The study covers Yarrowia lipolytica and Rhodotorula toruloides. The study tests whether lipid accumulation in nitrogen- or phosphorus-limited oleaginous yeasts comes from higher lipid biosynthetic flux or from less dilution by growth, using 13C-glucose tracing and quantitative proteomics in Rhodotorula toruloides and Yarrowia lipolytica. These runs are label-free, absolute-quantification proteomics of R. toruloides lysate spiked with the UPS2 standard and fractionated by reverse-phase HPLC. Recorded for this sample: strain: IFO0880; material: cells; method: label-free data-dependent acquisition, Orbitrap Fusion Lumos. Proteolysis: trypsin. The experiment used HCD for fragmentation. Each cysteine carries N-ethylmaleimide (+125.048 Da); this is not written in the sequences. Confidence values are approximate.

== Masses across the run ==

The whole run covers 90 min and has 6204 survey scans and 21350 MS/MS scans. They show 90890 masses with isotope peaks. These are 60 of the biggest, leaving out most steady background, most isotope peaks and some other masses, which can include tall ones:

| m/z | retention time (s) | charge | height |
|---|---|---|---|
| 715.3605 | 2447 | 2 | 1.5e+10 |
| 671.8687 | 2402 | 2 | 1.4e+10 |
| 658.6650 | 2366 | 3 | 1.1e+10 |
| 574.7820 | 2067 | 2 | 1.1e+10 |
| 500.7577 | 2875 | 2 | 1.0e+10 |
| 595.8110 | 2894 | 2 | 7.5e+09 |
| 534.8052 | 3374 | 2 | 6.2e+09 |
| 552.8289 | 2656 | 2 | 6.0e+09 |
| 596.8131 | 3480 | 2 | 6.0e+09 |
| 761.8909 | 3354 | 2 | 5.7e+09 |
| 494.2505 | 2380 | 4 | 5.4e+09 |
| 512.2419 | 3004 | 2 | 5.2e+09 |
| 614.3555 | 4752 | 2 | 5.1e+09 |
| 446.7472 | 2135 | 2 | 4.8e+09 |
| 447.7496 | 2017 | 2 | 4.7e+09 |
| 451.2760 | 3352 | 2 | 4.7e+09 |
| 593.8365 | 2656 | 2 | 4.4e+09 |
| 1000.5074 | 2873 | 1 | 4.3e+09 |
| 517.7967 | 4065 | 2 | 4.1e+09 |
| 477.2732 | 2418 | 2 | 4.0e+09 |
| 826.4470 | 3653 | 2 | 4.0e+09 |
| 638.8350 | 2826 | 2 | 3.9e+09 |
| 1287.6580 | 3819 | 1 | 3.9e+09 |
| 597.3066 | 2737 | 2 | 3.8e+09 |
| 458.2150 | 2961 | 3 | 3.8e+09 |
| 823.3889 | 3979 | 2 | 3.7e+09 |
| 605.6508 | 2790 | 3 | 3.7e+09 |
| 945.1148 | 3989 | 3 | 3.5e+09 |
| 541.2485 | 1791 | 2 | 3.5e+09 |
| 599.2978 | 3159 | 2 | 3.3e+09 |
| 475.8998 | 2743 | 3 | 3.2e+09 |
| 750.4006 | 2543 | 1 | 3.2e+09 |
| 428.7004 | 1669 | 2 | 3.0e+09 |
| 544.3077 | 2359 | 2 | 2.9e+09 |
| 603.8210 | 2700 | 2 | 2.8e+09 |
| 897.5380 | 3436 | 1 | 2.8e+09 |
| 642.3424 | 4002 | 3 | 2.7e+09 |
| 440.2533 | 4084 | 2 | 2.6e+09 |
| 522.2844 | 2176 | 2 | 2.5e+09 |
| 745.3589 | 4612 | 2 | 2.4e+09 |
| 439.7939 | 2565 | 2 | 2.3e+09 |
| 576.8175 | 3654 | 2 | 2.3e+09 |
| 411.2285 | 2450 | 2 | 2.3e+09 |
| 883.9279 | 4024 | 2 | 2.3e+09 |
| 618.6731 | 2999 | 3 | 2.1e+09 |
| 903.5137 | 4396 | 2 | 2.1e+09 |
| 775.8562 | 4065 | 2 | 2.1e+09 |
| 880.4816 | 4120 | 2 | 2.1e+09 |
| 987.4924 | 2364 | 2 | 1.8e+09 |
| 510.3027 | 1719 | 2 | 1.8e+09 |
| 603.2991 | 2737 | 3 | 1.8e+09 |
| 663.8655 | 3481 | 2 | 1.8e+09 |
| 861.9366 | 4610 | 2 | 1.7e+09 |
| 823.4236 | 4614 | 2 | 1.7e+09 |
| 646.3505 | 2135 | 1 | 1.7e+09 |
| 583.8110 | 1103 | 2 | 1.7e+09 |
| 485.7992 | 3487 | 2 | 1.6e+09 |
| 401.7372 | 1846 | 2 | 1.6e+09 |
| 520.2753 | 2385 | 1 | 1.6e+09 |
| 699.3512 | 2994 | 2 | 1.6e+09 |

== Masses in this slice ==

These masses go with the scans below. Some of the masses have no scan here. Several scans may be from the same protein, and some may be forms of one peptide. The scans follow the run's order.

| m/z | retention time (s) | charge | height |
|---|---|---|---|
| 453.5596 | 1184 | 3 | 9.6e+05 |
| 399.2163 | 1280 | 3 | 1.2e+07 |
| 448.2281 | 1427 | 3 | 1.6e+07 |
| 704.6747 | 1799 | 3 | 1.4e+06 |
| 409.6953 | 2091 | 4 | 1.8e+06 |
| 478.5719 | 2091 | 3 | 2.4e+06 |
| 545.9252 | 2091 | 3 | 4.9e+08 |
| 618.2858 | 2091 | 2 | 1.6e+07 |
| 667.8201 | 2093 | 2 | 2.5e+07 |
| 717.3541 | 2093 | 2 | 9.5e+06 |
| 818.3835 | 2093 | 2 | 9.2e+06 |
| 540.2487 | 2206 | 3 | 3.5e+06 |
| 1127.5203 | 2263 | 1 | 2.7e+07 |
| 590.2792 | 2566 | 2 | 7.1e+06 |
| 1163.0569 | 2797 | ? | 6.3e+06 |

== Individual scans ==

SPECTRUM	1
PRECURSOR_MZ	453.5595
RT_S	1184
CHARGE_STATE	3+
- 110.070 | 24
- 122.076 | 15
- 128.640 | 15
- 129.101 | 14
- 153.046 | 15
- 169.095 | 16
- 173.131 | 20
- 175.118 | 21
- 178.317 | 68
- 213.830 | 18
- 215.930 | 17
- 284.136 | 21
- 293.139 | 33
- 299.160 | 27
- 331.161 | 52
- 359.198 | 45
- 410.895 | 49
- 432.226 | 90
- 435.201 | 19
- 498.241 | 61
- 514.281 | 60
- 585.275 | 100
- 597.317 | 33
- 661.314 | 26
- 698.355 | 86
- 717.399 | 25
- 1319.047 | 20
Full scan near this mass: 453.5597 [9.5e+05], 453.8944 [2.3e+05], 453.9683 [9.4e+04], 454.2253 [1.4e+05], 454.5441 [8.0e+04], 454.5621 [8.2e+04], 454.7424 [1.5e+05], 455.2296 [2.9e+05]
Marked peaks:
- y1 +R, 175.118
- y4 +GHE, 498.241
- y5 +S, 585.275
- y5++, 293.139
- y6 +L, 698.355
- b4, 514.281
- b5 +M(ox), 661.314
- b5++, 331.161
- y5-H2O++, 284.136
- y10-H2O++, 597.317
- precursor-CH4SO+++, 432.226
- immonium H, 110.070
Peptide call: M(ox)RPLM(ox)LSGHER
How sure: confident, 99%
From: Eukaryotic translation initiation factor 3 subunit I (TIF34, A0A511KMB4)

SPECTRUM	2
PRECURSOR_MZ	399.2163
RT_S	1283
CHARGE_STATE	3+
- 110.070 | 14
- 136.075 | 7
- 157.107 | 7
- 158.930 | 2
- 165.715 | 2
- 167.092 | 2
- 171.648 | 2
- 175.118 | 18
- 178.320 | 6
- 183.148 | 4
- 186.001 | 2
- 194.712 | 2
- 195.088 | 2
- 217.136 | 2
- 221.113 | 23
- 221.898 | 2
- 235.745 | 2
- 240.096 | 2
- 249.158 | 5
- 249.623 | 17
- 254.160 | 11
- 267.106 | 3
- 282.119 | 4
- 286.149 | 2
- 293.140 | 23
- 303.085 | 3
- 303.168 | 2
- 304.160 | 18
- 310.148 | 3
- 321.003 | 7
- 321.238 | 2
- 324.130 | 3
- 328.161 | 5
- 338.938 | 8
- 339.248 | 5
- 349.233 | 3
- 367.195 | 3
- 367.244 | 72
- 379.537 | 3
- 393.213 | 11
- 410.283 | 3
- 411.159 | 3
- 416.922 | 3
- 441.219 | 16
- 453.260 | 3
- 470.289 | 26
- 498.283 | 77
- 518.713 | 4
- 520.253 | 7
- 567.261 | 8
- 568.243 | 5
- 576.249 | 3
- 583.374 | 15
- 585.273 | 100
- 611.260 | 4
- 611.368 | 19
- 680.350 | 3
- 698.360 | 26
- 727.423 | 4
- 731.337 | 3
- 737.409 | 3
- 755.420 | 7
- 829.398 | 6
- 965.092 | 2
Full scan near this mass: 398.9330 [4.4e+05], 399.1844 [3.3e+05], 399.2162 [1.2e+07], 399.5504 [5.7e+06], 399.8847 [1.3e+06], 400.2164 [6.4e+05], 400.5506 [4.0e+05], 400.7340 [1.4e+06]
Against scan 1, the neutral mass is about 163.03 Da lighter. The peaks in common include scan 1's y1, y5, y5++ and y6. Moved by the same mass: that scan's b5 to 498.283 (b4 here).
Marked peaks:
- y1 +R, 175.118
- y2 +E, 304.160
- y3 +H, 441.219
- y3++, 221.113
- y4++ +G, 249.623
- y5 +S, 585.273
- y5++, 293.140
- y6 +L, 698.360
- y7 +M, 829.398
- b2 +RP, 254.160
- b3 +L, 367.244
- b4 +M, 498.283
- b5 +L, 611.368
- b7 +SG, 755.420
- y1-H2O, 157.107
- y2-H2O, 286.149
- y5-H2O, 567.261
- y5-NH3, 568.243
- y6-H2O, 680.350
- b3-H2O, 349.233
- b7-H2O, 737.409
- a3, 339.248
- a4, 470.289
- a5, 583.374
- a7, 727.423
- precursor-H2O+++, 393.213
- int(GH-CO), 167.092
- int(GH), 195.088
- int(HE), 267.106
- int(SGH), 282.119
- int(GHE), 324.130
- int(SGHE), 411.159
- immonium H, 110.070
Peptide call: RPLMLSGHER
How sure: confident, 99%
From: Eukaryotic translation initiation factor 3 subunit I (TIF34, A0A511KMB4)

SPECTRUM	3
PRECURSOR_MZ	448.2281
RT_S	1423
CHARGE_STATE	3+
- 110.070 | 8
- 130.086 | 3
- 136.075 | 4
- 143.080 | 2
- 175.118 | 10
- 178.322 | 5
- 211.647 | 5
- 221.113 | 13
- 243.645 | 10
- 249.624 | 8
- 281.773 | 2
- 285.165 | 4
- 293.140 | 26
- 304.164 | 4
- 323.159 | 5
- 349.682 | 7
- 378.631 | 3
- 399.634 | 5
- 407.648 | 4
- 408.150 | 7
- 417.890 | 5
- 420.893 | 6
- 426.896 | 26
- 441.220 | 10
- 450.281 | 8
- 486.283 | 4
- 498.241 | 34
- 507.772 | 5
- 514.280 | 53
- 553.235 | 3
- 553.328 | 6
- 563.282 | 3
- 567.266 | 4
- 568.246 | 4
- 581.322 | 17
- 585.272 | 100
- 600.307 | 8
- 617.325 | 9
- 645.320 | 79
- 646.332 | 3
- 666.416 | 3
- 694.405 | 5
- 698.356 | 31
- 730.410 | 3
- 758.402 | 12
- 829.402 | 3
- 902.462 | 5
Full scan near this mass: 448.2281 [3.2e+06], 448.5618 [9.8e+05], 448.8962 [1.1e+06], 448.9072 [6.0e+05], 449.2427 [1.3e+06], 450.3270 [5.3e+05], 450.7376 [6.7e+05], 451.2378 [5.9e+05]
Relative to scan 1, the neutral mass is about 15.99 Da lighter. The peaks in common include scan 1's b4, y1, y4, y5, y5++ and y6. Shifted by that mass: scan 1's b5 to 645.320.
Marked peaks:
- y1 +R, 175.118
- y2 +E, 304.164
- y3 +H, 441.220
- y3++, 221.113
- y4 +G, 498.241
- y4++, 249.624
- y5 +S, 585.272
- y5++, 293.140
- y6 +L, 698.356
- y6++, 349.682
- y7 +M, 829.402
- b4, 514.280
- b5 +M, 645.320
- b6 +L, 758.402
- b8 +SG, 902.462
- y5-H2O, 567.266
- y5-NH3, 568.246
- b4-CH4SO, 450.281
- b5-CH4SO, 581.322
- b6-CH4SO, 694.405
- a4, 486.283
- a5, 617.325
- a6, 730.410
- precursor-CH4SO+++, 426.896
- immonium H, 110.070
Peptide call: M(ox)RPLMLSGHER
How sure: confident, 99%
From: Eukaryotic translation initiation factor 3 subunit I (TIF34, A0A511KMB4)

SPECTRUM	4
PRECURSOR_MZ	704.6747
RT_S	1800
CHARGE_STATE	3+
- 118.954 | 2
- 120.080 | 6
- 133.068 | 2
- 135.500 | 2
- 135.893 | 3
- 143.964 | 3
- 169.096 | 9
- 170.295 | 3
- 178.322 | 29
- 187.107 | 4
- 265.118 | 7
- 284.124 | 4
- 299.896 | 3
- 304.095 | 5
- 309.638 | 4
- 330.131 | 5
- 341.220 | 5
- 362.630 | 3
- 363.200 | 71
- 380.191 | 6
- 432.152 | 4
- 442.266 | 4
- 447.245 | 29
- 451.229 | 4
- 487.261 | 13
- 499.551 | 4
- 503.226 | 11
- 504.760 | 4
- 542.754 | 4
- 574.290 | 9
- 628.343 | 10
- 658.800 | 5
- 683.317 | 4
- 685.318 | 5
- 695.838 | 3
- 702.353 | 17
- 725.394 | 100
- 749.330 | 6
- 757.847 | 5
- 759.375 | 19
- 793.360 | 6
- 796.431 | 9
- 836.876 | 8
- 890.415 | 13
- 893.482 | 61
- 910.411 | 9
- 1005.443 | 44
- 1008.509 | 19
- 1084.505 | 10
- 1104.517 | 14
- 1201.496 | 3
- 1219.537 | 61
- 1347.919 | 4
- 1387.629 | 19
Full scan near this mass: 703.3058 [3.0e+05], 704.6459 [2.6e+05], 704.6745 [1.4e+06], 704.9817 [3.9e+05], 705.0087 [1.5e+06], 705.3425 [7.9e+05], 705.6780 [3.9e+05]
Marked peaks:
- y5, 628.343
- y6 +P, 725.394
- y6++, 363.200
- y7 +A, 796.431
- y8 +P, 893.482
- y8++, 447.245
- y9 +D, 1008.509
- y9++, 504.760
- b5, 487.261
- b6 +S, 574.290
- b7 +Q, 702.353
- b8 +G, 759.375
- b8++, 380.191
- b9 +M, 890.415
- b10 +D, 1005.443
- b10++, 503.226
- b11 +V, 1104.517
- b12 +D, 1219.537
- b13++ +P, 658.800
- b14 +A, 1387.629
- b7-NH3, 685.318
- b18-H2O++, 910.411
- int(PA), 169.096
- int(DPA), 284.124
- int(GMD), 304.095
- int(DVD), 330.131
- int(QGMD), 432.152
- int(PPQQ), 451.229
Peptide call: RSTAASQGMDVDPAPPQQQK
How sure: confident, 99%
From: BY PROTMAP: gi|472587423|gb|EMS24922.1| protein bcp1 [Rhodosporidium toruloides NP11] gi|647401355|emb|CDR47529.1| RHTO0S14e04918g1_1 [Rhodosporidium toruloides] (FGENESH: predicted gene_2.700, A0A0K3CAV2)

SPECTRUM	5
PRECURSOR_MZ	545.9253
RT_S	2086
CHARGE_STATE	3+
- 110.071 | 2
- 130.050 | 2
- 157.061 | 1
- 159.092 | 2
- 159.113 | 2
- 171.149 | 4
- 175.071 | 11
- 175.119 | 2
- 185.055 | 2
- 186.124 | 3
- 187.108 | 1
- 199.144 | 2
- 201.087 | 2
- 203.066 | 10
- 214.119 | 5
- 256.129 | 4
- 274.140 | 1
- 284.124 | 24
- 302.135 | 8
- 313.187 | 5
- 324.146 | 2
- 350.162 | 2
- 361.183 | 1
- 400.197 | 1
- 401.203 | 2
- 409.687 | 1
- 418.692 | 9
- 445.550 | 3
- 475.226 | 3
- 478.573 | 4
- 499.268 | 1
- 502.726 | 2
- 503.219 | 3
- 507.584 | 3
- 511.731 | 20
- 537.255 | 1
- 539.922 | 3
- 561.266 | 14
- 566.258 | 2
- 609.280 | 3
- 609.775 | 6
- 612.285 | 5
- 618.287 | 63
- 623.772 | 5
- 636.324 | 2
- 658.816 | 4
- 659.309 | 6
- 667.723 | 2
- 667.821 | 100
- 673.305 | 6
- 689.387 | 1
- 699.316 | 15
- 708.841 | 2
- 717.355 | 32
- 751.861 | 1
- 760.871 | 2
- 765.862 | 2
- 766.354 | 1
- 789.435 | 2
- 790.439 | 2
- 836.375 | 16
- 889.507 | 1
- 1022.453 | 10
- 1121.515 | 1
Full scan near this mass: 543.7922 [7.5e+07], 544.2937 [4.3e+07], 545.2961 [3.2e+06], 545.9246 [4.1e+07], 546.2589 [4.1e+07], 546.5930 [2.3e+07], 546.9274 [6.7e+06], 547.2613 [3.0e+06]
Marked peaks:
- y1 +R, 175.119
- y3 +GE, 361.183
- y4 +N, 475.226
- y5 +H, 612.285
- y6 +S, 699.316
- y6++, 350.162
- y7 +H, 836.375
- y7++, 418.692
- y8 +W, 1022.453
- y8++, 511.731
- y9 +V, 1121.515
- y9++, 561.266
- y10++ +N, 618.287
- y11++ +V, 667.821
- y11+++, 445.550
- y12++ +V, 717.355
- y12+++, 478.573
- y13++ +S, 760.871
- y13+++, 507.584
- b2 +DS, 203.066
- b3 +V, 302.135
- b4 +V, 401.203
- y7-H2O++, 409.687
- y8-H2O++, 502.726
- y8-NH3++, 503.219
- y10-H2O++, 609.280
- y10-NH3++, 609.775
- y11-H2O++, 658.816
- y11-NH3++, 659.309
- y12-NH3++, 708.841
- y13-H2O++, 751.861
- b2-H2O, 185.055
- b3-H2O, 284.124
- a2, 175.071
- a3, 274.140
- precursor-H2O+++, 539.922
- int(SV-CO), 159.113
- int(VV-CO), 171.149
- int(VN-CO), 186.124
- int(SV), 187.108
- int(VV), 199.144
- int(VN), 214.119
- int(VVN), 313.187
- int(WH), 324.146
- int(NVW), 400.197
- int(VNVW), 499.268
- int(NVWH), 537.255
- immonium H, 110.071
- immonium W, 159.092
Peptide call: DSVVNVWHSHNGER
How sure: confident, 99%
From: Eukaryotic translation initiation factor 3 subunit I (TIF34, A0A511KMB4)

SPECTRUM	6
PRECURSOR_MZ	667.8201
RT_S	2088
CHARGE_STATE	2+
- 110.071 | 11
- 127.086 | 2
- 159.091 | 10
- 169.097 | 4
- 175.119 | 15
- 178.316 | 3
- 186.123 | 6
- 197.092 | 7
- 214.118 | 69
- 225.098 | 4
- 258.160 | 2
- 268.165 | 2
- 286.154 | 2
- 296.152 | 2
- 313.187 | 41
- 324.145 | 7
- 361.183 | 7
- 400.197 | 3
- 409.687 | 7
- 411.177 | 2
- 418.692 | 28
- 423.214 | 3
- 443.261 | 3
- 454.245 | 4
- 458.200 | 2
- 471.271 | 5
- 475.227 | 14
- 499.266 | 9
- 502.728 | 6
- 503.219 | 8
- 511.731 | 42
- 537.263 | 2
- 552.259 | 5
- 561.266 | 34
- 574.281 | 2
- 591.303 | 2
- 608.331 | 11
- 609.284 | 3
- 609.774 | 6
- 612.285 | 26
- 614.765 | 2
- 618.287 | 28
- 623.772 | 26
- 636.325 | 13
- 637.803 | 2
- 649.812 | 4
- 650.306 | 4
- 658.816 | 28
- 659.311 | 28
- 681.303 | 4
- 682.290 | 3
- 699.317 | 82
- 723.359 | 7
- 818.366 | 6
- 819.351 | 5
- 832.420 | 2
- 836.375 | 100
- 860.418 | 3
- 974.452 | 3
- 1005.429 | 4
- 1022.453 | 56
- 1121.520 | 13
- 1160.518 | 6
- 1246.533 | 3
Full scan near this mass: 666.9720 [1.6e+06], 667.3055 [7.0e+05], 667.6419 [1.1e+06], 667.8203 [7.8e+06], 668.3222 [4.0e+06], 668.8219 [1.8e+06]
Against scan 5, this peptide measures about 301.13 Da lighter. The peaks in common include that scan's y6, y7, y7++, y8, y8++, y9, y9++ and y10++.
Marked peaks:
- y1 +R, 175.119
- y3 +GE, 361.183
- y4 +N, 475.227
- y5 +H, 612.285
- y6 +S, 699.317
- y7 +H, 836.375
- y7++, 418.692
- y8 +W, 1022.453
- y8++, 511.731
- y9 +V, 1121.520
- y9++, 561.266
- y10++ +N, 618.287
- b2 +VN, 214.118
- b3 +V, 313.187
- b4 +W, 499.266
- b5 +H, 636.325
- b6 +S, 723.359
- b7 +H, 860.418
- b8 +N, 974.452
- b10 +GE, 1160.518
- y2-H2O, 286.154
- y4-NH3, 458.200
- y6-H2O, 681.303
- y6-NH3, 682.290
- y7-H2O, 818.366
- y7-NH3, 819.351
- y7-H2O++, 409.687
- y8-NH3, 1005.429
- y8-H2O++, 502.728
- y8-NH3++, 503.219
- y9-H2O++, 552.259
- y10-H2O++, 609.284
- y10-NH3++, 609.774
- b2-NH3, 197.092
- a2, 186.123
- a4, 471.271
- a5, 608.331
- a7, 832.420
- precursor-H2O++, 658.816
- precursor-NH3++, 659.311
- int(HS), 225.098
- int(WH-CO), 296.152
- int(WH), 324.145
- int(NVW), 400.197
- int(WHS), 411.177
- int(VWH), 423.214
- immonium H, 110.071
- immonium W, 159.091
Peptide call: VNVWHSHNGER
How sure: confident, 99%
From: Eukaryotic translation initiation factor 3 subunit I (TIF34, A0A511KMB4)

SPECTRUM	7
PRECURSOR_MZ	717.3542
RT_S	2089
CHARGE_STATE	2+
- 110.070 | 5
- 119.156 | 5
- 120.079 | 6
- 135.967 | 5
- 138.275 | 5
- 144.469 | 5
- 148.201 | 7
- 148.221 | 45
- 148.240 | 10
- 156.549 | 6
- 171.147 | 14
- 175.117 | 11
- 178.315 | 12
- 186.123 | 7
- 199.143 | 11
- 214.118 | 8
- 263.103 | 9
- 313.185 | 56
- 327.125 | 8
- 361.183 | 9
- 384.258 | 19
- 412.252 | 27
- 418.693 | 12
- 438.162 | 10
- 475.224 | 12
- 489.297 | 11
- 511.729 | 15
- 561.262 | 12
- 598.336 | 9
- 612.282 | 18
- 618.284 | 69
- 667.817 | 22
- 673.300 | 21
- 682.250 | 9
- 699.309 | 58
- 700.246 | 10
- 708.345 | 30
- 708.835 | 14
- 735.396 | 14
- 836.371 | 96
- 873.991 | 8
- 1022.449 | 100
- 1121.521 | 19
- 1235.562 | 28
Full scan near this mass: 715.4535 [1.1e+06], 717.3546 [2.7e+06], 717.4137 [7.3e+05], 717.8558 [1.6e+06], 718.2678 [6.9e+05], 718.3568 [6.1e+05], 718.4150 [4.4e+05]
Relative to scan 6, this peptide measures about 99.07 Da heavier. The two peak together, so the shorter may have broken off the longer in the ion source. Recurring here: that scan's y6, y7, y7++, y8, y8++, y9, y9++ and y10++. Moved by the same mass: scan 6's b2 to 313.185 (b3 here), b3 to 412.252 (b4 here), b4 to 598.336 (b5 here), b5 to 735.396 (b6 here).
Marked peaks:
- y1 +R, 175.117
- y3 +GE, 361.183
- y4 +N, 475.224
- y5 +H, 612.282
- y6 +S, 699.309
- y7 +H, 836.371
- y7++, 418.693
- y8 +W, 1022.449
- y8++, 511.729
- y9 +V, 1121.521
- y9++, 561.262
- y10 +N, 1235.562
- y10++, 618.284
- y11++ +V, 667.817
- b2 +VV, 199.143
- b3 +N, 313.185
- b4 +V, 412.252
- b5 +W, 598.336
- b6 +H, 735.396
- a2, 171.147
- a4, 384.258
- precursor-H2O++, 708.345
- precursor-NH3++, 708.835
- int(VN-CO), 186.123
- int(VN), 214.118
- immonium H, 110.070
Peptide call: VVNVWHSHNGER
How sure: confident, 99%
From: Eukaryotic translation initiation factor 3 subunit I (TIF34, A0A511KMB4)

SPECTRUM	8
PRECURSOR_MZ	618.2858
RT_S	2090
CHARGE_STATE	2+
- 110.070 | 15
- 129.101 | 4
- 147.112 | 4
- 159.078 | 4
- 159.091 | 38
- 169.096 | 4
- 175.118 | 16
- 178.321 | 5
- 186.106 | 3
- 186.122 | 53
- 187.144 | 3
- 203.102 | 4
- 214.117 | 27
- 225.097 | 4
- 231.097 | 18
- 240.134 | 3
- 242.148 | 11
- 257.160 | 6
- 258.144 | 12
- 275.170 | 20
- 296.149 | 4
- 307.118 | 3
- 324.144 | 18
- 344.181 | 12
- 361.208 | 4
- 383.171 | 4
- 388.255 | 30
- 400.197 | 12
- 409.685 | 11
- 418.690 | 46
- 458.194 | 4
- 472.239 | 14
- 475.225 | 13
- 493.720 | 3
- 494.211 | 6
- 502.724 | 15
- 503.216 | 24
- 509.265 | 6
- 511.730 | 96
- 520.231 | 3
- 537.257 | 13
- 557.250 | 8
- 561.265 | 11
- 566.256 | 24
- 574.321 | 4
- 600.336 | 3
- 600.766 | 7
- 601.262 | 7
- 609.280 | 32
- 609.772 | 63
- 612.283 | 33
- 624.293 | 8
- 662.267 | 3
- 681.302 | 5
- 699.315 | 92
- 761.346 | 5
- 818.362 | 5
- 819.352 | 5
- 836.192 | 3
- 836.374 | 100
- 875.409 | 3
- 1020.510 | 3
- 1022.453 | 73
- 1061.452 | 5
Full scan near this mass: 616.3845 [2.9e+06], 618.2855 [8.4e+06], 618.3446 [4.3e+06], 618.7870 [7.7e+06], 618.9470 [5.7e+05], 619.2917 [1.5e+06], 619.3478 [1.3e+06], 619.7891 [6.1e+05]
Compared with scan 6, this peptide measures about 99.07 Da lighter. Shared peaks include that scan's y4, y5, y6, y7, y7++, y8, y8++ and y9++. Moved by the same mass: that scan's b3 to 214.117 (b2 here), b4 to 400.197 (b3 here), b5 to 537.257 (b4 here), b6 to 624.293 (b5 here), b7 to 761.346 (b6 here).
Marked peaks:
- y1 +R, 175.118
- y4 +NGE, 475.225
- y5 +H, 612.283
- y6 +S, 699.315
- y7 +H, 836.374
- y7++, 418.690
- y8 +W, 1022.453
- y8++, 511.730
- y9++ +V, 561.265
- b2 +NV, 214.117
- b3 +W, 400.197
- b4 +H, 537.257
- b5 +S, 624.293
- b6 +H, 761.346
- b9 +NGE, 1061.452
- y4-NH3, 458.194
- y6-H2O, 681.302
- y7-H2O, 818.362
- y7-NH3, 819.352
- y7-H2O++, 409.685
- y8-H2O++, 502.724
- y8-NH3++, 503.216
- b3-NH3, 383.171
- b4-NH3, 520.231
- a2, 186.122
- a4, 509.265
- precursor-H2O++, 609.280
- precursor-NH3++, 609.772
- int(HS), 225.097
- int(WH-CO), 296.149
- int(WH), 324.144
- immonium H, 110.070
- immonium W, 159.091
Peptide call: NVWHSHNGER
How sure: confident, 99%
From: Eukaryotic translation initiation factor 3 subunit I (TIF34, A0A511KMB4)

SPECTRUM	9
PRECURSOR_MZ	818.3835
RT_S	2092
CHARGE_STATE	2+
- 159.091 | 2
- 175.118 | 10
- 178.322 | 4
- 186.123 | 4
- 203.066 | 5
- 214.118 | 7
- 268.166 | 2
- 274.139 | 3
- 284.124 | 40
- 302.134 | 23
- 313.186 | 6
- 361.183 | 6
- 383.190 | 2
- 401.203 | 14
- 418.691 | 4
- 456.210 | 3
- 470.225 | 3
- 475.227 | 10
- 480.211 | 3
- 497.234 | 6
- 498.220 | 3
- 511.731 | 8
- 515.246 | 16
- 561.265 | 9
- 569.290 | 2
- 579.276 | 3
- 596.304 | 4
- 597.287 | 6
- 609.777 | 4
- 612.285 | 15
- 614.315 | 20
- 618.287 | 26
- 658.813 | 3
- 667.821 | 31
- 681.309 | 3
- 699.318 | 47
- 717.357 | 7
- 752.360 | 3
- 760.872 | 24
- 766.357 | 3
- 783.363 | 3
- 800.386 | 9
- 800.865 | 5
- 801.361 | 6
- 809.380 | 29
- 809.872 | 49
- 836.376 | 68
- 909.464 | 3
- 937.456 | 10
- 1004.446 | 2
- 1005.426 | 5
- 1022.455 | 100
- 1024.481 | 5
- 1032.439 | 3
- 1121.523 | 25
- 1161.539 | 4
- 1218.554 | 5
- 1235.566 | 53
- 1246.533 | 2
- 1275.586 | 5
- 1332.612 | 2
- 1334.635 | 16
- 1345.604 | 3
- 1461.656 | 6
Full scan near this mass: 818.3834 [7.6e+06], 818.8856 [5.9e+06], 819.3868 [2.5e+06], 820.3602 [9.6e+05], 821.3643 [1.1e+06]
Same neutral mass as scan 5, in a different charge state and at about the same time. The peaks in common include scan 5's y8, y8++, y9, y9++, y10++, y11++, y12++ and y13++.
Marked peaks:
- y1 +R, 175.118
- y3 +GE, 361.183
- y4 +N, 475.227
- y5 +H, 612.285
- y6 +S, 699.318
- y7 +H, 836.376
- y7++, 418.691
- y8 +W, 1022.455
- y8++, 511.731
- y9 +V, 1121.523
- y9++, 561.265
- y10 +N, 1235.566
- y10++, 618.287
- y11 +V, 1334.635
- y11++, 667.821
- y12++ +V, 717.357
- y13++ +S, 760.872
- b2 +DS, 203.066
- b3 +V, 302.134
- b4 +V, 401.203
- b5 +N, 515.246
- b6 +V, 614.315
- b8 +WH, 937.456
- b9 +S, 1024.481
- b10 +H, 1161.539
- b11 +N, 1275.586
- b12 +G, 1332.612
- b13 +E, 1461.656
- y6-H2O, 681.309
- y8-H2O, 1004.446
- y8-NH3, 1005.426
- y10-NH3++, 609.777
- y11-H2O++, 658.813
- y13-NH3++, 752.360
- b3-H2O, 284.124
- b4-H2O, 383.190
- b5-H2O, 497.234
- b5-NH3, 498.220
- b6-H2O, 596.304
- b6-NH3, 597.287
- b7-NH3, 783.363
- a3, 274.139
- a8, 909.464
- precursor-H2O++, 809.380
- precursor-NH3++, 809.872
- int(VN-CO), 186.123
- int(VN), 214.118
- int(VVN), 313.186
- immonium W, 159.091
Peptide call: DSVVNVWHSHNGER
How sure: confident, 99%
From: Eukaryotic translation initiation factor 3 subunit I (TIF34, A0A511KMB4)

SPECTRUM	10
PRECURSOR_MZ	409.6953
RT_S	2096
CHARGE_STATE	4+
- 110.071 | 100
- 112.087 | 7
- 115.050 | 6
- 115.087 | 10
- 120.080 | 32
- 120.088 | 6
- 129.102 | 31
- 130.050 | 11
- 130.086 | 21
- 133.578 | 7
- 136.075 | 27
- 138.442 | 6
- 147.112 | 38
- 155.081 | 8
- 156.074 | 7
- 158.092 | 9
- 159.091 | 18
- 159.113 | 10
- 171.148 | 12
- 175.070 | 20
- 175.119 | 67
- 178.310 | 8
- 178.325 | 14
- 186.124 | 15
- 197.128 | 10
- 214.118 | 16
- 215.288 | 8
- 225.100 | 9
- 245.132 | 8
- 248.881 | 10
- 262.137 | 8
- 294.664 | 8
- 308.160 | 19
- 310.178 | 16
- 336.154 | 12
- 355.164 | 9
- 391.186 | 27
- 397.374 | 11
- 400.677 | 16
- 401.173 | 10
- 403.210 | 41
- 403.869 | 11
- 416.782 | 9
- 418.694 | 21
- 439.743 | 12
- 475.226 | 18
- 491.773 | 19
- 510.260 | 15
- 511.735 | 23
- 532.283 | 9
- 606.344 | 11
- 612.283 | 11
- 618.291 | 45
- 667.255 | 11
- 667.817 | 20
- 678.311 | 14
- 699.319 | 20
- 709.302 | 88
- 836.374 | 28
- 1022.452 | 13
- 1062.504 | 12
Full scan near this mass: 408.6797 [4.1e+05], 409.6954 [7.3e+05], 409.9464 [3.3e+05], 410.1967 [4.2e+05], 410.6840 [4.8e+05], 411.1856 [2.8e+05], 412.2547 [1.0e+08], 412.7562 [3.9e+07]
Same neutral mass as scan 9, in a different charge state and at about the same time. Recurring here: that scan's y5, y6, y7, y7++, y8, y8++, y10++ and y11++.
Marked peaks:
- y1 +R, 175.119
- y4 +NGE, 475.226
- y5 +H, 612.283
- y6 +S, 699.319
- y7 +H, 836.374
- y7++, 418.694
- y8 +W, 1022.452
- y8++, 511.735
- y10++ +NV, 618.291
- y11++ +V, 667.817
- y1-NH3, 158.092
- a2, 175.070
- immonium H, 110.071
- immonium R-NH3, 112.087
- immonium W, 159.091
Peptide call: DSVVNVWHSHNGER
How sure: confident, 99%
From: Eukaryotic translation initiation factor 3 subunit I (TIF34, A0A511KMB4)

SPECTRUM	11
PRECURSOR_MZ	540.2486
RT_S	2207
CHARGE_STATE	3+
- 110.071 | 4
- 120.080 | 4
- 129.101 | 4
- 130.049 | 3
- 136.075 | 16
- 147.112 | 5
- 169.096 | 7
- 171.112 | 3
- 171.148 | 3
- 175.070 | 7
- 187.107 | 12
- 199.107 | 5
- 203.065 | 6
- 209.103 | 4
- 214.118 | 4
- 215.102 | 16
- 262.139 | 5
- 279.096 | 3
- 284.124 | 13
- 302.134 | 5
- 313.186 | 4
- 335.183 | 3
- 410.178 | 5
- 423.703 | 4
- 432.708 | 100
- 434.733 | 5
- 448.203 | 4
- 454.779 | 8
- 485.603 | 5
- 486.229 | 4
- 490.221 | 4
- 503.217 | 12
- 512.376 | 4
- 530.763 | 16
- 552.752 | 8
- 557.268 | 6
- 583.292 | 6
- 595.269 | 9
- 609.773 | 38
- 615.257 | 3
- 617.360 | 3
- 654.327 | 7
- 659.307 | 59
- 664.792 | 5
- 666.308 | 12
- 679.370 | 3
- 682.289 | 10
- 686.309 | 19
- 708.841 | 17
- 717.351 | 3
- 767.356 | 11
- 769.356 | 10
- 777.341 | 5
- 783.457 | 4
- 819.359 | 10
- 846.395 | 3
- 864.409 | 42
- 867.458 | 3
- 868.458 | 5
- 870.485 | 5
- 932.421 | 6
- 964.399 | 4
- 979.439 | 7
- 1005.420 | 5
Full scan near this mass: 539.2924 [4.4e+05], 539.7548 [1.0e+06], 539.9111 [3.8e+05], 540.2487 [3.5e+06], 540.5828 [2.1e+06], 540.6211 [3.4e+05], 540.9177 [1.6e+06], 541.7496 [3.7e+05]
Against scan 10, this peptide measures about 17.03 Da lighter. Moved by the same mass, divided by the ion's charge: that scan's y6 to 682.289, y7++ to 410.178, y8 to 1005.420, y8++ to 503.217, y10++ to 609.773.
Marked peaks:
- y6, 682.289
- y7++ +H, 410.178
- y8 +W, 1005.420
- y8++, 503.217
- y9++ +V, 552.752
- y10++ +N, 609.773
- y11++ +V, 659.307
- y12++ +V, 708.841
- b2 +DS, 203.065
- b3 +V, 302.134
- b3-H2O, 284.124
- a2, 175.070
- int(VVN), 313.186
- immonium H, 110.071
Peptide call: DSVVNVWHSHN(-nh3)GER
How sure: leaning, 70%
From: Eukaryotic translation initiation factor 3 subunit I (TIF34, A0A511KMB4), if the peptide is right

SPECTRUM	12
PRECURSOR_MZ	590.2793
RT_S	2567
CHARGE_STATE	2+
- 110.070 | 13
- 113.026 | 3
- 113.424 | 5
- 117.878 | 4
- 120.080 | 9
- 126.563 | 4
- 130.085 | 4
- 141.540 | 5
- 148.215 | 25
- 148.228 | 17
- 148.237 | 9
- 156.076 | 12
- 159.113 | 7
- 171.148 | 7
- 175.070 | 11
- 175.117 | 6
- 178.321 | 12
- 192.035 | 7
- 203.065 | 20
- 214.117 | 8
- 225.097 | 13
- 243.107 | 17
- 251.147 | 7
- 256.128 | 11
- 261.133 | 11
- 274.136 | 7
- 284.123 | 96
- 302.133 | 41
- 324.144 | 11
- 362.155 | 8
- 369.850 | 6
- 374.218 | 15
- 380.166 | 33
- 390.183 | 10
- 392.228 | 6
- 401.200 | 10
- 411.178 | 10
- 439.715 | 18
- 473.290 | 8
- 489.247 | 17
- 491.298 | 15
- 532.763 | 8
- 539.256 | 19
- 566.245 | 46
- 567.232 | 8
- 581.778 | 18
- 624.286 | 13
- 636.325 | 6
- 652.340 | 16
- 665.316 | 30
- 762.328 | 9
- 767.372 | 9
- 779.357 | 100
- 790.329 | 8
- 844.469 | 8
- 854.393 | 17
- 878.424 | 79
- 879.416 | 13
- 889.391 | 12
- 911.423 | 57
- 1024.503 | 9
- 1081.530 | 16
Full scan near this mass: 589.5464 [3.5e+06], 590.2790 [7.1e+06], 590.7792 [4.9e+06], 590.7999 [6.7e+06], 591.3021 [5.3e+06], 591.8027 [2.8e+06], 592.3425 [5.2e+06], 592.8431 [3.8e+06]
Compared with scan 10, the neutral mass is about 456.21 Da lighter. Shifted by that mass, divided by the ion's charge: scan 10's y5 to 156.076 (y1 here), y6 to 243.107 (y2 here), y7 to 380.166 (y3 here), y8 to 566.245 (y4 here), y10++ to 390.183 (y6++ here).
Marked peaks:
- y1 +H, 156.076
- y2 +S, 243.107
- y3 +H, 380.166
- y4 +W, 566.245
- y5 +V, 665.316
- y6 +N, 779.357
- y6++, 390.183
- y7 +V, 878.424
- y7++, 439.715
- y8++ +V, 489.247
- y9++ +S, 532.763
- b2 +DS, 203.065
- b3 +V, 302.133
- b4 +V, 401.200
- y2-H2O, 225.097
- y3-H2O, 362.155
- y6-NH3, 762.328
- b3-H2O, 284.123
- a2, 175.070
- a3, 274.136
- int(VN), 214.117
- int(WH), 324.144
- int(WHS), 411.178
- immonium H, 110.070
Peptide call: DSVVNVWHSH
How sure: confident, 99%
From: Eukaryotic translation initiation factor 3 subunit I (TIF34, A0A511KMB4)

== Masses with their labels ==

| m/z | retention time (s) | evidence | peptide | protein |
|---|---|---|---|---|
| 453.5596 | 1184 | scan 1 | M(ox)RPLM(ox)LSGHER | TIF34 |
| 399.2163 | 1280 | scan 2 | RPLMLSGHER | TIF34 |
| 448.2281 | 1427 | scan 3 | M(ox)RPLMLSGHER | TIF34 |
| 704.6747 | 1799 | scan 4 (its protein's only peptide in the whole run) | RSTAASQGMDVDPAPPQQQK | BY PROTMAP: gi|472587423|gb|EMS24922.1| protein bcp1 [Rhodosporidium toruloides NP11] gi|647401355|emb|CDR47529.1| RHTO0S14e04918g1_1 [Rhodosporidium toruloides] (A0A0K3CAV2) (rests on one peptide) |
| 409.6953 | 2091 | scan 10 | DSVVNVWHSHNGER | TIF34 |
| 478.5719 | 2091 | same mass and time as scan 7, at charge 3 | VVNVWHSHNGER | TIF34 |
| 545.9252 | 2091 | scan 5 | DSVVNVWHSHNGER | TIF34 |
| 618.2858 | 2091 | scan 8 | NVWHSHNGER | TIF34 |
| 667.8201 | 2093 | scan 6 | VNVWHSHNGER | TIF34 |
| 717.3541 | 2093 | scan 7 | VVNVWHSHNGER | TIF34 |
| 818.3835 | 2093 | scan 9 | DSVVNVWHSHNGER | TIF34 |
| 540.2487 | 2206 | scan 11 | DSVVNVWHSHN(-nh3)GER (uncertain) | TIF34, if the peptide is right |
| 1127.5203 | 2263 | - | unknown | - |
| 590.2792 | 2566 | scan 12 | DSVVNVWHSH | TIF34 |
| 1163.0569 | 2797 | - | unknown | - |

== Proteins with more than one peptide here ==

- Scans 1, 2, 3, 5, 6, 7, 8, 9, 10 and 12: 7 peptides of Eukaryotic translation initiation factor 3 subunit I (TIF34, A0A511KMB4). These scans cover residues 1-11 and 31-44 of its 345 residues. Scan 11 may belong here too.